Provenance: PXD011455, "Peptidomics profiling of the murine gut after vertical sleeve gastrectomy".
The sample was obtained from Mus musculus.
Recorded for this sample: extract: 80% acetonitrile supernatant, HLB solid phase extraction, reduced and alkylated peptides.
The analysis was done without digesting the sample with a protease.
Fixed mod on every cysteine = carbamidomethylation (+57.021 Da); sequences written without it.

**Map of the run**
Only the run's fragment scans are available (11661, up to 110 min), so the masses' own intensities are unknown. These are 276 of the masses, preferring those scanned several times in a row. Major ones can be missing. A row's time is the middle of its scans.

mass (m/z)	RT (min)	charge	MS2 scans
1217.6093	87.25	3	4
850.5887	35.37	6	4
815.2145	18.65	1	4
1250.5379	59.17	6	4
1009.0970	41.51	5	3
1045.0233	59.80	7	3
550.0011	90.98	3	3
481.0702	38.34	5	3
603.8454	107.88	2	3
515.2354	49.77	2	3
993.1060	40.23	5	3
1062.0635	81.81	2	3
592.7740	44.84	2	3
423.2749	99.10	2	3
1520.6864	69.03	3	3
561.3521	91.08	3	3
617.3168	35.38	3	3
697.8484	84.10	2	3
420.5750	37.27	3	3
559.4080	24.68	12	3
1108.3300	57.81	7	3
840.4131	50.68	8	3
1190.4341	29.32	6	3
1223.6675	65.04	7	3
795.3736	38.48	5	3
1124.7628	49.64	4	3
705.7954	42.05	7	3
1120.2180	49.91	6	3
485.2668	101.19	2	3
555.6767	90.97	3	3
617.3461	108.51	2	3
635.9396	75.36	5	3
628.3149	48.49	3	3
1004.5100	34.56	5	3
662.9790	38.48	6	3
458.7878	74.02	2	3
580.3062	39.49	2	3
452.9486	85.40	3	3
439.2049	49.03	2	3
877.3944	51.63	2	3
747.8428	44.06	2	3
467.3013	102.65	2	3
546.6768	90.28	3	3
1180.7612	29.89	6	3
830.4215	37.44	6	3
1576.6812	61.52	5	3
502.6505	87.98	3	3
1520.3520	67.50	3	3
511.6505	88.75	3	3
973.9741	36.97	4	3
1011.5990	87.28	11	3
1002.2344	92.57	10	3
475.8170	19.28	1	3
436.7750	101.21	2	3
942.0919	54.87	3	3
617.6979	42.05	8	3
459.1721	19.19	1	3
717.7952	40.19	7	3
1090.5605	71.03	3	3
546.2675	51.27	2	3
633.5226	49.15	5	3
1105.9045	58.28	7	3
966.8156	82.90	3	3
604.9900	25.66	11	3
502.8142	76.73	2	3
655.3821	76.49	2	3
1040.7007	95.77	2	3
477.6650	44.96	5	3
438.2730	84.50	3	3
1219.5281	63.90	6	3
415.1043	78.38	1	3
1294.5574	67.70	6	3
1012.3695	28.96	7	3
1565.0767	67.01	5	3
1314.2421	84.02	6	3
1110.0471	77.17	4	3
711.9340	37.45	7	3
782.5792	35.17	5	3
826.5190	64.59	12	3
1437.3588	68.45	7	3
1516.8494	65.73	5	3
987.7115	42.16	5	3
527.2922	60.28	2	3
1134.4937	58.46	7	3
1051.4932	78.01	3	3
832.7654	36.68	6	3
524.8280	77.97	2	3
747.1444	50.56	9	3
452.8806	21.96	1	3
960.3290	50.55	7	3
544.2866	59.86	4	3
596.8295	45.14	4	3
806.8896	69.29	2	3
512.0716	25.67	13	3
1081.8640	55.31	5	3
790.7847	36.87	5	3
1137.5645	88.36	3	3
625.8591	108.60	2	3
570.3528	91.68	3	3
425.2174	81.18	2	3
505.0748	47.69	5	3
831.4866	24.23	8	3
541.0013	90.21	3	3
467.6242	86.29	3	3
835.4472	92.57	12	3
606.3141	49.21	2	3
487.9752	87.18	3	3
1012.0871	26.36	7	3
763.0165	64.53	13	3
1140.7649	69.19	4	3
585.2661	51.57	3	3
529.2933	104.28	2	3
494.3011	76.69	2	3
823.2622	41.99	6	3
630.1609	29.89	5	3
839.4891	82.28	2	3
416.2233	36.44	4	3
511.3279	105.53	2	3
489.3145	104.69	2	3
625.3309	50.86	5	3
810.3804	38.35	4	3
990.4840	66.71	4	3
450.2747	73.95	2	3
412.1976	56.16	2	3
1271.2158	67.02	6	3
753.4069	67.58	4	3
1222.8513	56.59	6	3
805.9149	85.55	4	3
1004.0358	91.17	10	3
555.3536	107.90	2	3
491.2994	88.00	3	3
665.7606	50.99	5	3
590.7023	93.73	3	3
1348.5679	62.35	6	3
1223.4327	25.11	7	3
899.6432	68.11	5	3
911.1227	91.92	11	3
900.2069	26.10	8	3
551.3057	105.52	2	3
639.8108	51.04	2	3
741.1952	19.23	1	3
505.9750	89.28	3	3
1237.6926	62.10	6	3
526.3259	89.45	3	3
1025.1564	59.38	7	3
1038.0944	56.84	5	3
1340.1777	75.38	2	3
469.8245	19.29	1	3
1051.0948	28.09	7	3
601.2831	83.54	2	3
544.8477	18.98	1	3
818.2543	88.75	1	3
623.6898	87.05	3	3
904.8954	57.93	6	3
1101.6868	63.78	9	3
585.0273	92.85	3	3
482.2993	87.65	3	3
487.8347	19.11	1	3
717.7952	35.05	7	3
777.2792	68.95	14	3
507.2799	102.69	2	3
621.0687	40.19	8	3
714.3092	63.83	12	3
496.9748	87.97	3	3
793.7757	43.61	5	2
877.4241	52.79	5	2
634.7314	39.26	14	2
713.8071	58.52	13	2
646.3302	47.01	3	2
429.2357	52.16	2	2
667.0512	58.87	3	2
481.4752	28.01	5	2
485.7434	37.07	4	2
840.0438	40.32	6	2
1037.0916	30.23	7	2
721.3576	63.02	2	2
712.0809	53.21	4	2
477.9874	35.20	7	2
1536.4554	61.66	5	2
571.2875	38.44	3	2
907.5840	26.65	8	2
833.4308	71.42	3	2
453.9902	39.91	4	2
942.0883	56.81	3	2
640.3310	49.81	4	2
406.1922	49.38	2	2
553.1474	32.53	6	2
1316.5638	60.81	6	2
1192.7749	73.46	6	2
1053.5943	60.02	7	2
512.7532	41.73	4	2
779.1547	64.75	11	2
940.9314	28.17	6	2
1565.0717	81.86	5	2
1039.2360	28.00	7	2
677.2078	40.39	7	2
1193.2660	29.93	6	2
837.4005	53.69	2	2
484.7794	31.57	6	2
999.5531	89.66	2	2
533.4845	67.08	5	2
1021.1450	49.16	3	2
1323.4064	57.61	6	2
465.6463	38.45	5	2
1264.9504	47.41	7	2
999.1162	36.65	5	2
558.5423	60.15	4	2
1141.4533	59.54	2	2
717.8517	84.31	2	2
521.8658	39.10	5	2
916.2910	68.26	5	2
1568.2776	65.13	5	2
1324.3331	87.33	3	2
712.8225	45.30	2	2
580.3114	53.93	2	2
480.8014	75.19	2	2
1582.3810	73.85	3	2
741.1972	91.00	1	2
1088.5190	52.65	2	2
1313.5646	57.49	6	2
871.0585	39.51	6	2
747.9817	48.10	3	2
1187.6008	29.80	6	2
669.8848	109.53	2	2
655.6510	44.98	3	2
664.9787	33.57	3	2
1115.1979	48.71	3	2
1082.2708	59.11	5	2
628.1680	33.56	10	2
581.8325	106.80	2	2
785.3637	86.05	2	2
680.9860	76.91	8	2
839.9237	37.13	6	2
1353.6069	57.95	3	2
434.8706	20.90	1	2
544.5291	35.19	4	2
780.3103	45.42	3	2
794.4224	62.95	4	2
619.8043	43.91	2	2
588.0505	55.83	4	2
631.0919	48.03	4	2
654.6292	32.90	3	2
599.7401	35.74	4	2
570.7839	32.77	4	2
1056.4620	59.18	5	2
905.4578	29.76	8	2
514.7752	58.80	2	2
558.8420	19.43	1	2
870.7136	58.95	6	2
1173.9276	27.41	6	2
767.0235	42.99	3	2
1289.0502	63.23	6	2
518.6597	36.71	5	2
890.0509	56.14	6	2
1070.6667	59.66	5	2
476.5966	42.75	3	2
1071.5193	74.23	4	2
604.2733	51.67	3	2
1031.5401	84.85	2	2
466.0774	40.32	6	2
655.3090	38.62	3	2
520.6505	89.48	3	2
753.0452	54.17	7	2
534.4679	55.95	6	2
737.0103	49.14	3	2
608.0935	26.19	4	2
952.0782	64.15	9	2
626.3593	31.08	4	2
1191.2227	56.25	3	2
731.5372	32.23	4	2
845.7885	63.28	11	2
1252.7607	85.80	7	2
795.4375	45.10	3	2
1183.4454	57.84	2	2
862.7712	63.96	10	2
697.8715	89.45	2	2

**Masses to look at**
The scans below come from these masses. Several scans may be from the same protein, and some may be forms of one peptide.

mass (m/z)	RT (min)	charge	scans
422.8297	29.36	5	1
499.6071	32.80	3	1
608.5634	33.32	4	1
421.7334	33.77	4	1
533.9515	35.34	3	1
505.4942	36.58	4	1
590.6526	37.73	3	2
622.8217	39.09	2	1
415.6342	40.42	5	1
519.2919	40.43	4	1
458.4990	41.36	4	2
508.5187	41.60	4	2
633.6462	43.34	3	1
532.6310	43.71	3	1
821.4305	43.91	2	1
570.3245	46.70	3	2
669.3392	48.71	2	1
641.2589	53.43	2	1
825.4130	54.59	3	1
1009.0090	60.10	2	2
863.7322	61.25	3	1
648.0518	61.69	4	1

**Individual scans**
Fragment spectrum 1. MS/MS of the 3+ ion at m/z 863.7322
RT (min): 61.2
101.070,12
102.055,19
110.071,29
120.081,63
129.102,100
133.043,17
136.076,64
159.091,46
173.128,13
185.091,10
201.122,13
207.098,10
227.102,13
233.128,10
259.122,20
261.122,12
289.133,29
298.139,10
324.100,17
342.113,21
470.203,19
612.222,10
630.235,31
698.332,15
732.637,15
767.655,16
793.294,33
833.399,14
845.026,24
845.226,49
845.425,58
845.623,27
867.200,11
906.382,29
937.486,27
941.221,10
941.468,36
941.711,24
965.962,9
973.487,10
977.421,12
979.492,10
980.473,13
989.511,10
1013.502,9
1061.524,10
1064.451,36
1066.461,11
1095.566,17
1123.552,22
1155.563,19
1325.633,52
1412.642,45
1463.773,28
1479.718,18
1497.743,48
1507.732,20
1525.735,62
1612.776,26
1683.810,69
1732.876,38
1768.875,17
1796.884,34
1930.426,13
Peak labels: y2 342.113, y3 470.203, y4 630.235, y5 793.294, y6 906.382, y7 977.421, y8 1064.451, b8 937.486, b9 1123.552, b11 1325.633, b12 1412.642, b13 1525.735, b14 1612.776, b15 1683.810, b16 1796.884, b17++ 980.473, y2-H2O 324.100, y4-H2O 612.222, b12-NH3++ 698.332, b13-H2O 1507.732, b15-H2O++ 833.399, a9 1095.566, a13 1497.743, int. SI-CO 173.128, int. SI 201.122, int. CK 289.133, Imm-F 120.081, Imm-C(cam) 133.043, Imm-Y 136.076, Imm-W 159.091
Top hit: YRKGIFGDWSDSISALYCKCY [99%]

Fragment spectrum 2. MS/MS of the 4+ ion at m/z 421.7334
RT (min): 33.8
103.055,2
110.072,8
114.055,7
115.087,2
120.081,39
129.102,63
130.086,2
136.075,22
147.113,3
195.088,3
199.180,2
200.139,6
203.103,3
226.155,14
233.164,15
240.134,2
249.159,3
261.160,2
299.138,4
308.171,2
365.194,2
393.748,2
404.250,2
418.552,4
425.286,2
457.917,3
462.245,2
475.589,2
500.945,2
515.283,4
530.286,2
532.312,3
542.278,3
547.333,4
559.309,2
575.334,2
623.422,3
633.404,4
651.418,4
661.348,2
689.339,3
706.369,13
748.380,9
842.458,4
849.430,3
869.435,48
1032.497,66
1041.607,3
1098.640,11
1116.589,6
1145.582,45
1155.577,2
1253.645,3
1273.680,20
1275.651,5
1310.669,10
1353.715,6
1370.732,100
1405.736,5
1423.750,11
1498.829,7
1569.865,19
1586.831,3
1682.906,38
Peak labels: y1 147.113, y3 404.250, y4 532.312, y5 661.348, y6 748.380, y7 849.430, y9++ 530.286, y10 1116.589, y11 1253.645, y11+++ 418.552, y12 1310.669, y13 1423.750, b2 261.160, y1-H2O 129.102, y1-NH3 130.086, y4-NH3 515.283, y13-H2O 1405.736, a2 233.164, prec++ 842.458, Imm-H 110.072, Imm-F 120.081
Top hit: FILGHGPLTSEQKEK [99%]

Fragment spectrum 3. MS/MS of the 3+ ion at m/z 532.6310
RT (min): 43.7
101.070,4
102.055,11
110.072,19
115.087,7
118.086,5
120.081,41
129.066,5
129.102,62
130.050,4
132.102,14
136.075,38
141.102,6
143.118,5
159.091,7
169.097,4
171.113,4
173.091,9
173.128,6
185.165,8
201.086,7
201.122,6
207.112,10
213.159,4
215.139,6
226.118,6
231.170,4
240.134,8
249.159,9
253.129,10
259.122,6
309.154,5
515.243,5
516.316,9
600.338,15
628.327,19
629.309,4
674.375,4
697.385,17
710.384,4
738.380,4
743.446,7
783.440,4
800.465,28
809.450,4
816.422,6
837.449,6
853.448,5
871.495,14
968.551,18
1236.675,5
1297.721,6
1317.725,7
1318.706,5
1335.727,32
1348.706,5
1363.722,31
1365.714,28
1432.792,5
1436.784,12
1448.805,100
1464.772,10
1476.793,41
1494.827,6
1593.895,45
Peak labels: y1 132.102, y2 231.170, y4 516.316, y6 743.446, y7 800.465, y8 871.495, y9 968.551, b2 201.086, b5 515.243, b6 628.327, b9 853.448, b12 1236.675, b13 1365.714, b14 1464.772, y2-H2O 213.159, y7-NH3 783.440, b13-NH3 1348.706, a2 173.091, a6 600.338, a14 1436.784, int. PAG 226.118, Imm-E 102.055
Top hit: AEEKGIPAGNIREVL [99%]

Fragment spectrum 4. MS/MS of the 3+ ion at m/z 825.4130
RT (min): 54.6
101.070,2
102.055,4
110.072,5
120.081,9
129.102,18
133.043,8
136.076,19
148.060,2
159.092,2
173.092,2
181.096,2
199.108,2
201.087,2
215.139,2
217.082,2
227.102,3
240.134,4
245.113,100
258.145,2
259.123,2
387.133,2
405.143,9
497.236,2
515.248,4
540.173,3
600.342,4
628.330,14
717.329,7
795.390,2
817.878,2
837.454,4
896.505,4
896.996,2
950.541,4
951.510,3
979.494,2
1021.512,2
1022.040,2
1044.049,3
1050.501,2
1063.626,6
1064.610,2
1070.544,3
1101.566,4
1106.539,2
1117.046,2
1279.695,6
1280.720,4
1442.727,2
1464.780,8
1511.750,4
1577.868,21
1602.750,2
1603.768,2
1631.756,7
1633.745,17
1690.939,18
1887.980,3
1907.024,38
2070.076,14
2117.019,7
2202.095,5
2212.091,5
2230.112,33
Compared with scan 3, the neutral mass is about 878.35 Da heavier. Recurring here: that scan's b2, b5, b6 and b14.
Peak labels: y1 148.060, y2 245.113, y3 405.143, b2 201.087, b5 515.248, b6 628.330, b14 1464.780, b15 1577.868, b16 1690.939, b17++ 896.505, b18 1907.024, b19 2070.076, b20 2230.112, y2-H2O 227.102, y3-H2O 387.133, y13-H2O 1603.768, b5-H2O 497.236, b16-NH3++ 837.454, b20-H2O 2212.091, b20-H2O++ 1106.539, a2 173.092, int. IT 215.139, int. TD 217.082, int. EK-H2O 240.134, int. EK 258.145, int. TDYC 540.173, Imm-E 102.055, Imm-C(cam) 133.043, Imm-Y 136.076
Top hit: AEEKGIPAGNIREVLITDYCPE [99%]

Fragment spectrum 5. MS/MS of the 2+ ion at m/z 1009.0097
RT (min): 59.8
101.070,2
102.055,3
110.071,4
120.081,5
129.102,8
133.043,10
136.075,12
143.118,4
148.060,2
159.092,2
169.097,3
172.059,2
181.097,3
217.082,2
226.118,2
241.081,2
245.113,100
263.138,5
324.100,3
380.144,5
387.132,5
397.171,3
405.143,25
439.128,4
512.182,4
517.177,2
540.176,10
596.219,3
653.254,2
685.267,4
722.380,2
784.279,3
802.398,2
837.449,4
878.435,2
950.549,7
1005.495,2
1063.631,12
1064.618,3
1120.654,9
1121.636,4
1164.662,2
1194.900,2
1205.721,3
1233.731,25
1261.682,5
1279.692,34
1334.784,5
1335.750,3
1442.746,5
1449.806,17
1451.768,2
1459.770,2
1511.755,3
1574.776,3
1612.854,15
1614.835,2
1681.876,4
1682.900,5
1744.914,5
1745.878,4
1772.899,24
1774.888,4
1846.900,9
Relative to scan 4, this peptide measures about 457.21 Da lighter. Recurring here: scan 4's y1, y2 and y3. Moved by the same mass: scan 4's b15 to 1120.654 (b11 here), b16 to 1233.731 (b12 here), b18 to 1449.806 (b14 here), b19 to 1612.854 (b15 here), b20 to 1772.899 (b16 here).
Peak labels: y1 148.060, y2 245.113, y3 405.143, y6 784.279, y16 1846.900, b11 1120.654, b12 1233.731, b13 1334.784, b14 1449.806, b15 1612.854, b16 1772.899, y3-H2O 387.132, y13-H2O++ 802.398, b16-NH3++ 878.435, a2 143.118, a16 1744.914, int. PA 169.097, int. TD 217.082, int. PAG 226.118, int. YC 324.100, int. TDY 380.144, int. DYC 439.128, int. TDYC 540.176, Imm-E 102.055, Imm-C(cam) 133.043, Imm-Y 136.075
Top hit: GIPAGNIREVLITDYCPE [90%]

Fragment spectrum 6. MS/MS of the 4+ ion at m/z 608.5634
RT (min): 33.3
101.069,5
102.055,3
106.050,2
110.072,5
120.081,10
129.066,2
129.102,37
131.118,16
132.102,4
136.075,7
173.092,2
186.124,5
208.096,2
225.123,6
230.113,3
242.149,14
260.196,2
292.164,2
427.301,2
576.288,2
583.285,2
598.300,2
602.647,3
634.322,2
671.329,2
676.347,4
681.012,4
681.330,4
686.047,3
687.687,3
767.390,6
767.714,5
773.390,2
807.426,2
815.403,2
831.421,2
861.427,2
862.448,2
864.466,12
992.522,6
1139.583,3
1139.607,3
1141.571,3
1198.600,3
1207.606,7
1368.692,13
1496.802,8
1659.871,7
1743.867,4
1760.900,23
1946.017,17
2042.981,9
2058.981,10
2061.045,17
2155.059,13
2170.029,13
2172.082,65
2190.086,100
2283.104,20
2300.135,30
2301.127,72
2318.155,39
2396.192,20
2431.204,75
Peak labels: y1 132.102, y2 260.196, y7 864.466, y8 992.522, y9 1139.607, y10++ 634.322, y11 1368.692, y12 1496.802, y13 1659.871, y14 1760.900, y16 1946.017, y17 2061.045, y17+++ 687.687, y18 2190.086, y19 2318.155, y19+++ 773.390, b2 242.149, b6 671.329, b19 2300.135, b19+++ 767.390, y11-NH3++ 676.347, y14-NH3 1743.867, y19-NH3 2301.127, b2-NH3 225.123, b19-NH3 2283.104, b19-H2O++ 1141.571, int. GK 186.124, int. TQ 230.113, int. YK 292.164, Imm-Q 101.069, Imm-E 102.055, Imm-F 120.081, Imm-Y 136.075
Top hit: LQEDGKTYKTQFQGNNRYKL [99%]

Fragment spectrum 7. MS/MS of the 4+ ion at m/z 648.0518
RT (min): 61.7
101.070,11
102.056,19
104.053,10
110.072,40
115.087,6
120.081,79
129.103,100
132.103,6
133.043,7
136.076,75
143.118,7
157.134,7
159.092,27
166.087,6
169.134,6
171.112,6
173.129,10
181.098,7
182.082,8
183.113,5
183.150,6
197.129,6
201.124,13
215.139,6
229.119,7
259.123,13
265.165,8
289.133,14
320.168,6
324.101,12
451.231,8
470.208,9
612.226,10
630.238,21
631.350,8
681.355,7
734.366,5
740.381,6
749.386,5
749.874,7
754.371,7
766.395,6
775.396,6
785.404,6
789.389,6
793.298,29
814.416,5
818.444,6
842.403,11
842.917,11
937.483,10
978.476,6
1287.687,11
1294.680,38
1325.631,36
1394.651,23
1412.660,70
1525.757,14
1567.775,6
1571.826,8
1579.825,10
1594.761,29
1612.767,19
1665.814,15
The same neutral mass as scan 1, in a different charge state and at about the same time. The peaks in common include that scan's b8, b11, b12, b13, b14, y3, y4 and y5.
Peak labels: y1 182.082, y3 470.208, y4 630.238, y5 793.298, b2 320.168, b8 937.483, b11 1325.631, b12 1412.660, b13 1525.757, b14 1612.767, b15++ 842.403, y2-H2O 324.101, y4-H2O 612.226, b12-H2O 1394.651, b13-H2O++ 754.371, b14-H2O 1594.761, b15-H2O 1665.814, int. GI-CO 143.118, int. GI 171.112, int. SI-CO 173.129, int. SI-H2O 183.113, int. SI 201.124, int. CK 289.133, Imm-F 120.081, Imm-C(cam) 133.043, Imm-Y 136.076, Imm-W 159.092
Top hit: YRKGIFGDWSDSISALYCKCY [99%]

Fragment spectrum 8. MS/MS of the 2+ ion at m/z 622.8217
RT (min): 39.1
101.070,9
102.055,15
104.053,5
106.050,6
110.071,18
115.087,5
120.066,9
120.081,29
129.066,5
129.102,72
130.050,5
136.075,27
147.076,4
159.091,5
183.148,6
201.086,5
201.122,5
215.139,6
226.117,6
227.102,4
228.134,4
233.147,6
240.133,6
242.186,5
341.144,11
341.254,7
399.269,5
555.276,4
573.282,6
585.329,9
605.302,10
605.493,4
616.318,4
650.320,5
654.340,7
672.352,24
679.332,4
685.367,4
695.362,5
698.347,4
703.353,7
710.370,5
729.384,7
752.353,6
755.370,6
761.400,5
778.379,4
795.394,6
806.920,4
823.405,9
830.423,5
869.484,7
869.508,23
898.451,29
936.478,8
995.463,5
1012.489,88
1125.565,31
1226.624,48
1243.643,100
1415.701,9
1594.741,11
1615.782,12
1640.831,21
Peak labels: y1 120.066, y2 233.147, y5 573.282, b2 242.186, b3 341.254, b5 585.329, b6 672.352, b8 898.451, b9 1012.489, b10 1125.565, y1-H2O 102.055, y2-H2O 215.139, y5-H2O 555.276, b6-H2O 654.340, b9-NH3 995.463, int. PEN 341.144
Top hit: KLVDESPENLT [98%]

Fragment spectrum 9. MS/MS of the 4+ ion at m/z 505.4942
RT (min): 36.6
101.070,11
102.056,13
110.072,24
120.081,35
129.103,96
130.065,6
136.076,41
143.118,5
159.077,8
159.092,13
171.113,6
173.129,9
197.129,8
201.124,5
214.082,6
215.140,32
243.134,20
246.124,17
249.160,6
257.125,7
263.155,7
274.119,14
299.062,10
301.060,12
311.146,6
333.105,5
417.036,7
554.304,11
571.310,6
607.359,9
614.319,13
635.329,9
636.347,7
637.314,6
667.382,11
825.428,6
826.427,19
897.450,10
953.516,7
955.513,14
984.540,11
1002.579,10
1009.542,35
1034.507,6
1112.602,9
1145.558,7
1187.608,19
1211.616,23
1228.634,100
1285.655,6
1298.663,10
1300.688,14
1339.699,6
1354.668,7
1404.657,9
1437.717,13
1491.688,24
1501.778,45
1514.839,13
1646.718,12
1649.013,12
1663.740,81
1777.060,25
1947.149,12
Peak labels: y4 554.304, y5 667.382, y7 897.450, y8 1034.507, y11 1404.657, y12 1491.688, y14 1663.740, b2 243.134, y14-NH3 1646.718, a2 215.140, Imm-Q 101.070, Imm-E 102.056, Imm-H 110.072
Top hit: LEIGDSNQQHDDIHERL [99%]

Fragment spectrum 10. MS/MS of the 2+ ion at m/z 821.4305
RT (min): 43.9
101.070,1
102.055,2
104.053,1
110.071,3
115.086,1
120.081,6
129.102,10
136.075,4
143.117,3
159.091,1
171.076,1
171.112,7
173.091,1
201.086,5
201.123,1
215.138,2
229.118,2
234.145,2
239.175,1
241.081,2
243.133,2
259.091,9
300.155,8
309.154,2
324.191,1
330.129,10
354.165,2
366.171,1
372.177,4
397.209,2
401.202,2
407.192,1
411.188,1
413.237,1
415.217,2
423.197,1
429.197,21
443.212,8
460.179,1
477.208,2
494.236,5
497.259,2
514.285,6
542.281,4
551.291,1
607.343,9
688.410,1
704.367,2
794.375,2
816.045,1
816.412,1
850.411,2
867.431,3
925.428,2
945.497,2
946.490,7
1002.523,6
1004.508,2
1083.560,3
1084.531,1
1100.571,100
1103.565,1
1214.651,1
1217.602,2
Peak labels: y2 234.145, y3 397.209, y5 607.343, y8 946.490, y10 1100.571, b2 171.112, b3 300.155, b4 429.197, b5 542.281, y1-H2O 129.102, b4-H2O 411.188, a2 143.117, a4 401.202, a5 514.285, int. AE-CO 173.091, int. AE 201.086, int. EI-CO 215.138, int. EE-H2O 241.081, int. EI 243.133, int. EE 259.091, int. AEE 330.129, int. EEI-H2O 354.165, int. EEI 372.177, int. AEEI 443.212, int. PGPNQ 494.236, Imm-Q 101.070, Imm-E 102.055, Imm-Y 136.075
Top hit: VAEEIPGPNQPLYSK [99%]

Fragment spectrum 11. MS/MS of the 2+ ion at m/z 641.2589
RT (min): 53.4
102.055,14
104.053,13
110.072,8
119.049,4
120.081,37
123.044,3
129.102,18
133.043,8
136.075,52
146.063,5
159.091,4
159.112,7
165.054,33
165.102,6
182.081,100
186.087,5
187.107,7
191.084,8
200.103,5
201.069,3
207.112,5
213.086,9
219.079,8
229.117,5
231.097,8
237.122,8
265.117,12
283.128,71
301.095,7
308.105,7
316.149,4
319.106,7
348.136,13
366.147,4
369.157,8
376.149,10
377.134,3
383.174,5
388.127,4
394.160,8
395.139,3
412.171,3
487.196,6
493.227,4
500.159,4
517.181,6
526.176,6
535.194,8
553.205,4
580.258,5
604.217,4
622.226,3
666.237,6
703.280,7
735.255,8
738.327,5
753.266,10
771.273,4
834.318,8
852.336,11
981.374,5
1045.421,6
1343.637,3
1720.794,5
Peak labels: y1 182.081, y2 283.128, y3 412.171, b2 219.079, b3 366.147, b4 526.176, b7 771.273, y2-H2O 265.117, y3-H2O 394.160, y4-H2O 493.227, y5-H2O 580.258, y7-H2O 738.327, y9-H2O 1045.421, b2-H2O 201.069, b3-H2O 348.136, b6-H2O 666.237, b7-H2O 753.266, b8-H2O 852.336, b9-H2O 981.374, a2 191.084, int. SV-CO 159.112, int. SV 187.107, int. ET-H2O 213.086, int. VE 229.117, int. ET 231.097, int. CGT-H2O 301.095, int. FC 308.105, int. SVE 316.149, int. CGT 319.106, int. SFC 395.139, Imm-E 102.055, Imm-M 104.053, Imm-F 120.081, Imm-C(cam) 133.043, Imm-Y 136.075
Top hit: MSFCGTSVETY [99%]

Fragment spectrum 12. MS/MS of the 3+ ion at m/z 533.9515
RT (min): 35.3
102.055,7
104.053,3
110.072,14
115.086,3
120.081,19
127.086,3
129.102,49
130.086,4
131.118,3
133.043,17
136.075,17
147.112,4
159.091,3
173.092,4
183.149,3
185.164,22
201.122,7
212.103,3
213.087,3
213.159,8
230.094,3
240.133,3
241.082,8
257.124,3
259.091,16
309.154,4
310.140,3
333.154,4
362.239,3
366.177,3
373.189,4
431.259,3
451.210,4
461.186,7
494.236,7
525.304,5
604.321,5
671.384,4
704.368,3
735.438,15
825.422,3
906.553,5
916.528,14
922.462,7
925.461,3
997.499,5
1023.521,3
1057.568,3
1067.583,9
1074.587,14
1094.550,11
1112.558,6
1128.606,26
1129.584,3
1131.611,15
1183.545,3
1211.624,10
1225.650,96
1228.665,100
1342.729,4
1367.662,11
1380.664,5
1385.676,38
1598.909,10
Peak labels: y1 147.112, y3 362.239, y4 525.304, y6 735.438, y9 1074.587, y10 1131.611, y11 1228.665, y12++ 671.384, b2 259.091, y1-H2O 129.102, y1-NH3 130.086, y9-NH3 1057.568, b2-H2O 241.082, a1 102.055, int. PGPN 366.177, int. PGPNQ 494.236, Imm-Y 136.075
Top hit: EEIPGPNQPLYSKK [99%]

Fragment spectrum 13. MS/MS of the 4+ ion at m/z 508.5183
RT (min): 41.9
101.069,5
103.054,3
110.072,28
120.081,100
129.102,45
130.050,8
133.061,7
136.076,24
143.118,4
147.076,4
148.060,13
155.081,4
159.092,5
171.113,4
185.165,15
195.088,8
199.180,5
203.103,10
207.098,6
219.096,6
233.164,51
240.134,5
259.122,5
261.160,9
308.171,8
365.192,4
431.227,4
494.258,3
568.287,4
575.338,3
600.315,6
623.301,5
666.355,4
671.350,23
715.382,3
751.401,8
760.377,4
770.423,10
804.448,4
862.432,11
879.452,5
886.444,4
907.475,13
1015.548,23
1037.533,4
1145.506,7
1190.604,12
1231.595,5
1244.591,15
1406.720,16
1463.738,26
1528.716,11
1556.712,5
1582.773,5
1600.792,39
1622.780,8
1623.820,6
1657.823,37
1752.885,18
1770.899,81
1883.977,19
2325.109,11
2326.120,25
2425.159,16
Compared with scan 2, this peptide measures about 347.14 Da heavier. The peaks in common include scan 2's b2. Shifted by that mass: scan 2's y1 to 494.258 (y4 here), y3 to 751.401 (y6 here), y4 to 879.452 (y7 here), y10 to 1463.738 (y13 here), y11 to 1600.792 (y14 here).
Peak labels: y1 148.060, y2 219.096, y4 494.258, y5 623.301, y6 751.401, y7 879.452, y12 1406.720, y13 1463.738, y14 1600.792, y15 1657.823, y16 1770.899, b2 261.160, b17 1883.977, y1-H2O 130.050, y7-NH3 862.432, y7-H2O++ 431.227, y14-H2O 1582.773, y16-H2O 1752.885, a2 233.164, int. LG-CO 143.118, int. GP 155.081, int. LG 171.113, int. GH 195.088, int. LGH 308.171, int. LGHG 365.192, Imm-H 110.072, Imm-F 120.081
Top hit: FILGHGPLTSEQKEKFAE [99%]

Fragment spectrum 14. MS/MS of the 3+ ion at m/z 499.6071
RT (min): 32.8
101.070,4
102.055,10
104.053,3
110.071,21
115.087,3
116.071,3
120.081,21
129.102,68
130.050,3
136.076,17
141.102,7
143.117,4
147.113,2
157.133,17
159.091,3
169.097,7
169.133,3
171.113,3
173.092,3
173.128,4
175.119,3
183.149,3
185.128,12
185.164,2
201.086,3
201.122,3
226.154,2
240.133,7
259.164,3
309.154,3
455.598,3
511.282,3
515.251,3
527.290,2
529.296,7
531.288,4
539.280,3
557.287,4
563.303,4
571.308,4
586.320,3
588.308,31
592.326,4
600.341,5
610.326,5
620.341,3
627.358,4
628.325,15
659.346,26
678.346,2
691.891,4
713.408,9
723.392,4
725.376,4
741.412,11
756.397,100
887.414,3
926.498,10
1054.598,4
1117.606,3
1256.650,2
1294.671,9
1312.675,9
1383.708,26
Peak labels: y4 531.288, y5 588.308, y6 659.346, y7 756.397, y9 926.498, y10 1054.598, y11++ 592.326, y12 1312.675, y13 1383.708, b2 185.128, b5 571.308, b6 628.325, b7 741.412, y1-H2O 130.050, y12-H2O 1294.671, a2 157.133, int. PA-CO 141.102, int. GI-CO 143.117, int. PA 169.097, int. GI 171.113, int. AE-CO 173.092, int. AE 201.086, Imm-E 102.055
Top hit: LAEEKGIPAGNIRE [99%]

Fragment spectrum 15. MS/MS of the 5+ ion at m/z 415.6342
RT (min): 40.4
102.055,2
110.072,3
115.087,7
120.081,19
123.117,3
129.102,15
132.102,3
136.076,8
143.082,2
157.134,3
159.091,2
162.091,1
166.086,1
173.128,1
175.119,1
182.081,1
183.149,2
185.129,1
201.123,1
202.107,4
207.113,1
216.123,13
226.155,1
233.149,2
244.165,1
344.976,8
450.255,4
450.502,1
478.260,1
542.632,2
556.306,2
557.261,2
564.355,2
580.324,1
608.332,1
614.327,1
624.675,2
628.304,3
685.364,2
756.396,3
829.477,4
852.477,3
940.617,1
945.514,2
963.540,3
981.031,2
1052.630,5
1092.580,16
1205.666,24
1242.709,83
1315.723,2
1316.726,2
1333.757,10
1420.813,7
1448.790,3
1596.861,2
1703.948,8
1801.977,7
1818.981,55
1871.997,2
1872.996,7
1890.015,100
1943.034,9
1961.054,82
Peak labels: y1 182.081, y4 564.355, y8 963.540, y9 1092.580, y10 1205.666, y11 1333.757, y12 1448.790, y14 1703.948, y14++ 852.477, y15 1818.981, y16 1890.015, y16++ 945.514, y17 1961.054, y17++ 981.031, b2 185.129, b10++ 556.306, y11-NH3 1316.726, y16-H2O 1871.997, y16-NH3 1872.996, y17-H2O 1943.034, a2 157.134, int. AA-CO 115.087, int. AA 143.082, Imm-E 102.055, Imm-Y 136.076
Top hit: IAADRVDKIERGGELRIY [99%]

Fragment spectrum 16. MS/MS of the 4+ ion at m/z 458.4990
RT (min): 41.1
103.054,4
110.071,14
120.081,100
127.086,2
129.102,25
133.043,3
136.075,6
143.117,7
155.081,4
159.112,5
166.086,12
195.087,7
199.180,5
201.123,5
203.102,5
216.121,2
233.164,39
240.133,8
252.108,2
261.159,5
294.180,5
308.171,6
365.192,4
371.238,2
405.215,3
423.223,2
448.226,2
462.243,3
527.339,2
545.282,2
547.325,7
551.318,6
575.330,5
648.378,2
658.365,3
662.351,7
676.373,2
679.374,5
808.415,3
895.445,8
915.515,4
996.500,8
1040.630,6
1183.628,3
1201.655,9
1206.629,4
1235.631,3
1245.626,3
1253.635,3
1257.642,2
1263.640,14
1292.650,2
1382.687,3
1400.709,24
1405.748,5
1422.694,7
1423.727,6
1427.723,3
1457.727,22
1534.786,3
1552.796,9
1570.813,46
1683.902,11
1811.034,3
Against scan 2, the neutral mass is about 147.06 Da heavier. Recurring here: that scan's b2. Shifted by that mass: that scan's y1 to 294.180 (y2 here), y3 to 551.318 (y4 here), y4 to 679.374 (y5 here), y5 to 808.415 (y6 here), y6 to 895.445 (y7 here).
Peak labels: y1 166.086, y2 294.180, y3 423.223, y4 551.318, y5 679.374, y6 808.415, y7 895.445, y7++ 448.226, y8 996.500, y10 1206.629, y11 1263.640, y12 1400.709, y13 1457.727, y14 1570.813, y15 1683.902, b2 261.159, y3-H2O 405.215, y5-NH3 662.351, y11-H2O 1245.626, y12-H2O 1382.687, y14-H2O 1552.796, a2 233.164, int. GP-CO 127.086, int. GP 155.081, int. GH 195.087, int. GHG 252.108, int. LGH 308.171, int. LGHG 365.192, Imm-H 110.071, Imm-F 120.081
Top hit: FILGHGPLTSEQKEKF [99%]

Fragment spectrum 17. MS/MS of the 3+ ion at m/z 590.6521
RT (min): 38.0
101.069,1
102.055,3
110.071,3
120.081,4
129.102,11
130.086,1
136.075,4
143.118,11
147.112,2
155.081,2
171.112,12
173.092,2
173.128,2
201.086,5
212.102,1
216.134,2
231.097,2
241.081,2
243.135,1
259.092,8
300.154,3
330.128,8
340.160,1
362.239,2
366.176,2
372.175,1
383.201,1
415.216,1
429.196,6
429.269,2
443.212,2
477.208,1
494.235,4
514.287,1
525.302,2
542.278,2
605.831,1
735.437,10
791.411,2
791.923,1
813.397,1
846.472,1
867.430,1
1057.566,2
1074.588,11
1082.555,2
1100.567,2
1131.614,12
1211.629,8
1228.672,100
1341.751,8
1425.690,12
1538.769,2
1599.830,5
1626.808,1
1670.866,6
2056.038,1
Compared with scan 10, the neutral mass is about 128.09 Da heavier. Shared peaks include that scan's b2, b3, b4 and b5. Shifted by that mass: that scan's y2 to 362.239 (y3 here), y3 to 525.302 (y4 here), y5 to 735.437 (y6 here), y8 to 1074.588 (y9 here), y10 to 1228.672 (y11 here).
Peak labels: y1 147.112, y3 362.239, y4 525.302, y6 735.437, y9 1074.588, y10 1131.614, y11 1228.672, y12 1341.751, y14 1599.830, y15 1670.866, b2 171.112, b3 300.154, b4 429.196, b5 542.278, y1-H2O 129.102, y1-NH3 130.086, y7-NH3 846.472, y9-NH3 1057.566, y11-NH3 1211.629, y11-H2O++ 605.831, y14-H2O++ 791.411, a2 143.118, a5 514.287, int. PG 155.081, int. AE-CO 173.092, int. AE 201.086, int. PN 212.102, int. SK 216.134, int. EE-CO 231.097, int. EE-H2O 241.081, int. EI 243.135, int. EE 259.092, int. AEE 330.128, int. PNQ 340.160, int. PGPN 366.176, int. EEI 372.175, int. AEEI 443.212, int. PGPNQ 494.235, Imm-Q 101.069, Imm-E 102.055, Imm-Y 136.075
Top hit: VAEEIPGPNQPLYSKK [99%]

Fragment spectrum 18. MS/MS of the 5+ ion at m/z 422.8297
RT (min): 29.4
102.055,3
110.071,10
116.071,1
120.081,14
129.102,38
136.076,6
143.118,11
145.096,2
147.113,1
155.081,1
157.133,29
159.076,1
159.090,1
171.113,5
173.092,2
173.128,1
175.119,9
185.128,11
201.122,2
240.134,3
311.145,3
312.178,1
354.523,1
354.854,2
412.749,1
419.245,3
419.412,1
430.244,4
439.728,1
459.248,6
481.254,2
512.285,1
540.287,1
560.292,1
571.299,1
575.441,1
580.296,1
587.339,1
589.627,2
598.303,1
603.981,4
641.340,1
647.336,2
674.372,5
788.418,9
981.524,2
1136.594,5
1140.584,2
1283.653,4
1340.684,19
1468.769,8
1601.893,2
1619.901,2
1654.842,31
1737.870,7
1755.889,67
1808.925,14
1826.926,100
Peak labels: y1 175.119, y2 312.178, y3 459.248, y4 587.339, y5 674.372, y6 788.418, y8++ 540.287, y9 1136.594, y10 1283.653, y11 1340.684, y12 1468.769, y14 1654.842, y15 1755.889, y16 1826.926, y17+++ 647.336, b2 171.113, y9-NH3++ 560.292, y15-H2O 1737.870, y16-H2O 1808.925, a2 143.118, int. AT-CO 145.096, int. AT-H2O 155.081, int. AL-CO 157.133, int. TG 159.076, int. AT 173.092, int. AL 185.128, Imm-E 102.055, Imm-H 110.071, Imm-F 120.081, Imm-Y 136.076
Top hit: VALATGEKGFGYKNSKFHR [99%]

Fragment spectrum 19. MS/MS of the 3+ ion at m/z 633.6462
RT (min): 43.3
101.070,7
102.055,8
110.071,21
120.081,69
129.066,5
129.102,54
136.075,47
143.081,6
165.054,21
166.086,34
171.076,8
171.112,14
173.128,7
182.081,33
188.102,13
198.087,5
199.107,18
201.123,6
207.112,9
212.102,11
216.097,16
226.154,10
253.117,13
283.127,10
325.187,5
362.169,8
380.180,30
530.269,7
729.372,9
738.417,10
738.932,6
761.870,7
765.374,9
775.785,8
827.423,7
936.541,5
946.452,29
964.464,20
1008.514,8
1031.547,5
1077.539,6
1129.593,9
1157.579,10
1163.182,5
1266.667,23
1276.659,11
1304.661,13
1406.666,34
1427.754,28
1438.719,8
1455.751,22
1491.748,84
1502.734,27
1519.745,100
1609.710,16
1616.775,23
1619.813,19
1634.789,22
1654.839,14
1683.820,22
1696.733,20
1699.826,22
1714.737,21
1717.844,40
Peak labels: y1 182.081, y2 283.127, y3 380.180, y15 1683.820, b2 216.097, b13 1406.666, b14 1519.745, b16 1717.844, y3-H2O 362.169, b2-H2O 198.087, b14-CH4SO 1455.751, b14-NH3 1502.734, b16-H2O 1699.826, a2 188.102, a14 1491.748, int. AG-CO 101.070, int. AG 129.066, int. GI 171.112, int. PT 199.107, int. PK 226.154, Imm-F 120.081, Imm-Y 136.075
Top hit: NTFGPKIAGM(+15.99)CRGIPTY [90%]

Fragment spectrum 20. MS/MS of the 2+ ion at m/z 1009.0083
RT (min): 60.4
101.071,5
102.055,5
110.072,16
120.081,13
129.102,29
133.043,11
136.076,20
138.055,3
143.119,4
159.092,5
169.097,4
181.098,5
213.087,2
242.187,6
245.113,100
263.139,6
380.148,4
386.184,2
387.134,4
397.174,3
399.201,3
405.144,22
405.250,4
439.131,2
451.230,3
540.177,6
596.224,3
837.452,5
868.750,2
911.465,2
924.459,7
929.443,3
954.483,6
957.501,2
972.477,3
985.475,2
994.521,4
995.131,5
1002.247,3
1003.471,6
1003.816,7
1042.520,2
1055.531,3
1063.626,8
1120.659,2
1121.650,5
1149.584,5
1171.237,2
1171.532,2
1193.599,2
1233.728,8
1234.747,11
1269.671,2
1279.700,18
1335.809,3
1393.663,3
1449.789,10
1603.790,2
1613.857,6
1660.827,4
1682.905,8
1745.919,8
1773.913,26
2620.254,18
Same precursor as scan 5. Shared peaks include that scan's b11, b12, b14, y2 and y3.
Peak labels: y2 245.113, y3 405.144, b11 1120.659, b12 1233.728, b14 1449.789, y3-H2O 387.134, y13-H2O 1603.790, a2 143.119, int. TDY 380.148, int. DYC 439.131, int. TDYC 540.177, Imm-E 102.055, Imm-C(cam) 133.043, Imm-Y 136.076
Top hit: GIPAGNIREVLITDYCPE [90%]

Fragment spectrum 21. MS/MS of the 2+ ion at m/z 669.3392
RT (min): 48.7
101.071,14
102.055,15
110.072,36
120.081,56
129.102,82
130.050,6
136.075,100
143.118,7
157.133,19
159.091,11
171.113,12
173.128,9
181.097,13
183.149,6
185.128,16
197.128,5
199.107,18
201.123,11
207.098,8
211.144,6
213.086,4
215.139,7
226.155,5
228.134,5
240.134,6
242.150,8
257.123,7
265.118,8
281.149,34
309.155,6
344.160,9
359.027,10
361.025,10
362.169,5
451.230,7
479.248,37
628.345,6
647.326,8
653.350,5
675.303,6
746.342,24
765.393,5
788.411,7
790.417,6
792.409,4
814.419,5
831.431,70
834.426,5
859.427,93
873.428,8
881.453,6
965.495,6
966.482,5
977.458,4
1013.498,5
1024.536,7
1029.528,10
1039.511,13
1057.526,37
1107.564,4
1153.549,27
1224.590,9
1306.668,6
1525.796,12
Peak labels: y2 281.149, y4 479.248, y8 965.495, y10 1153.549, y11 1224.590, b2 185.128, b3 242.150, b7 746.342, b8 859.427, b10 1057.526, b10-H2O 1039.511, a2 157.133, a8 831.431, a10 1029.528, int. GI-CO 143.118, int. GI 171.113, int. PT-H2O 181.097, int. IP-CO 183.149, int. PT 199.107, int. IP 211.144, int. TY 265.118, int. PTY-H2O 344.160, int. PTY 362.169, Imm-Y 136.075
Top hit: IAGMCRGIPTYV [99%]

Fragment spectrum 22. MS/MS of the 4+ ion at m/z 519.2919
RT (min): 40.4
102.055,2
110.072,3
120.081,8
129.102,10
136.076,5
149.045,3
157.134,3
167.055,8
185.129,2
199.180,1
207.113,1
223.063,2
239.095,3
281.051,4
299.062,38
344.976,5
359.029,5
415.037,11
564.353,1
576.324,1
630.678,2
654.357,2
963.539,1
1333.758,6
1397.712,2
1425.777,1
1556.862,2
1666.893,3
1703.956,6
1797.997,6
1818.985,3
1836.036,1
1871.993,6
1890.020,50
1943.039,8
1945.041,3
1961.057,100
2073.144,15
The same neutral mass as scan 15, at another charge and at about the same time. Recurring here: that scan's b2, y4, y8, y11, y14, y15, y16 and y17.
Peak labels: y4 564.353, y8 963.539, y11 1333.758, y14 1703.956, y15 1818.985, y16 1890.020, y16+++ 630.678, y17 1961.057, y17+++ 654.357, b2 185.129, y17-H2O 1943.039, a2 157.134, Imm-E 102.055, Imm-Y 136.076
Top hit: IAADRVDKIERGGELRIY [90%]

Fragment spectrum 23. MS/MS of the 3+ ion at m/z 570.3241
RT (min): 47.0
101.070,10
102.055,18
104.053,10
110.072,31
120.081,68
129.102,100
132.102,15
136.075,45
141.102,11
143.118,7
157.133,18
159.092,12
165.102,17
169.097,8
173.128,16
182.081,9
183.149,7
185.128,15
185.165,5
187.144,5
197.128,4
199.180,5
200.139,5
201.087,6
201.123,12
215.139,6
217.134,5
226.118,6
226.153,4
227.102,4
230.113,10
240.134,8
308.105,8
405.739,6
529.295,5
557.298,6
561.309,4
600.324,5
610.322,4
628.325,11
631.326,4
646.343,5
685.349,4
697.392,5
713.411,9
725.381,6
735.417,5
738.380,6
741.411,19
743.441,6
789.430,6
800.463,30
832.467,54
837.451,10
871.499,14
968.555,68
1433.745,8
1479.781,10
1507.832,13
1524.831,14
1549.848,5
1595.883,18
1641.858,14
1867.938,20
Compared with scan 3, this peptide measures about 113.08 Da heavier. Shared peaks include that scan's y1, y6, y7, y8 and y9. Shifted by that mass: that scan's b5 to 628.325 (b6 here), b6 to 741.411 (b7 here).
Peak labels: y1 132.102, y6 743.441, y7 800.463, y8 871.499, y9 968.555, y14 1524.831, y15 1595.883, b2 185.128, b6 628.325, b7 741.411, b15++ 789.430, y11-NH3++ 561.309, y14-NH3 1507.832, b6-H2O 610.322, a2 157.133, int. PAG 226.118, Imm-E 102.055
Top hit: LAEEKGIPAGNIREVL [99%]

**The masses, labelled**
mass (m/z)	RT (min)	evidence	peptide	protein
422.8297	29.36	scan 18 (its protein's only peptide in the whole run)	VALATGEKGFGYKNSKFHR	Ppib (rests on one peptide)
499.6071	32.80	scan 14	LAEEKGIPAGNIRE	Obp1a
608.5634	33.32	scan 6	LQEDGKTYKTQFQGNNRYKL	Obp1a
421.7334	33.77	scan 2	FILGHGPLTSEQKEK	Obp1a
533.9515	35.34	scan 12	EEIPGPNQPLYSKK	Gkn1
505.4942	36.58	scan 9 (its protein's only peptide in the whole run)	LEIGDSNQQHDDIHERL	RIKEN cDNA 5430401F13 gene (E9Q328) (rests on one peptide)
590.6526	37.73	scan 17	VAEEIPGPNQPLYSKK	Gkn1
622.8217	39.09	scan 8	KLVDESPENLT	Obp1a
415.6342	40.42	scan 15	IAADRVDKIERGGELRIY	Obp1a
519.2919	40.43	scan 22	IAADRVDKIERGGELRIY	Obp1a
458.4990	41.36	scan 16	FILGHGPLTSEQKEKF	Obp1a
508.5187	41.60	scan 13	FILGHGPLTSEQKEKFAE	Obp1a
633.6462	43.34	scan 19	NTFGPKIAGM(+15.99)CRGIPTY	Gkn1
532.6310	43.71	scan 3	AEEKGIPAGNIREVL	Obp1a
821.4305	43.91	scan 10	VAEEIPGPNQPLYSK	Gkn1
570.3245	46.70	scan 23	LAEEKGIPAGNIREVL	Obp1a
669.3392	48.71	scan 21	IAGMCRGIPTYV	Gkn1
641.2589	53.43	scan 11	MSFCGTSVETY	Gkn1
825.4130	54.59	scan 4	AEEKGIPAGNIREVLITDYCPE	Obp1a
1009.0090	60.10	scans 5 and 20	GIPAGNIREVLITDYCPE	Obp1a
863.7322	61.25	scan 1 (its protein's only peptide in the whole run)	YRKGIFGDWSDSISALYCKCY	Sycn (rests on one peptide)
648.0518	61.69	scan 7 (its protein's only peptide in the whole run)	YRKGIFGDWSDSISALYCKCY	Sycn (rests on one peptide)

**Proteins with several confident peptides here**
- Scans 2, 3, 4, 5, 6, 8, 13, 14, 15, 16, 20, 22 and 23: 11 peptides of Odorant-binding protein 1a (Obp1a, Q9D3H2). These scans cover residues 27-44, 78-106 and 123-163 of its 163 residues.
- Scans 10, 11, 12, 17, 19 and 21: 6 peptides of Gastrokine-1 (Gkn1, Q9CR36). These scans cover residues 130-162 and 174-184 of its 184 residues.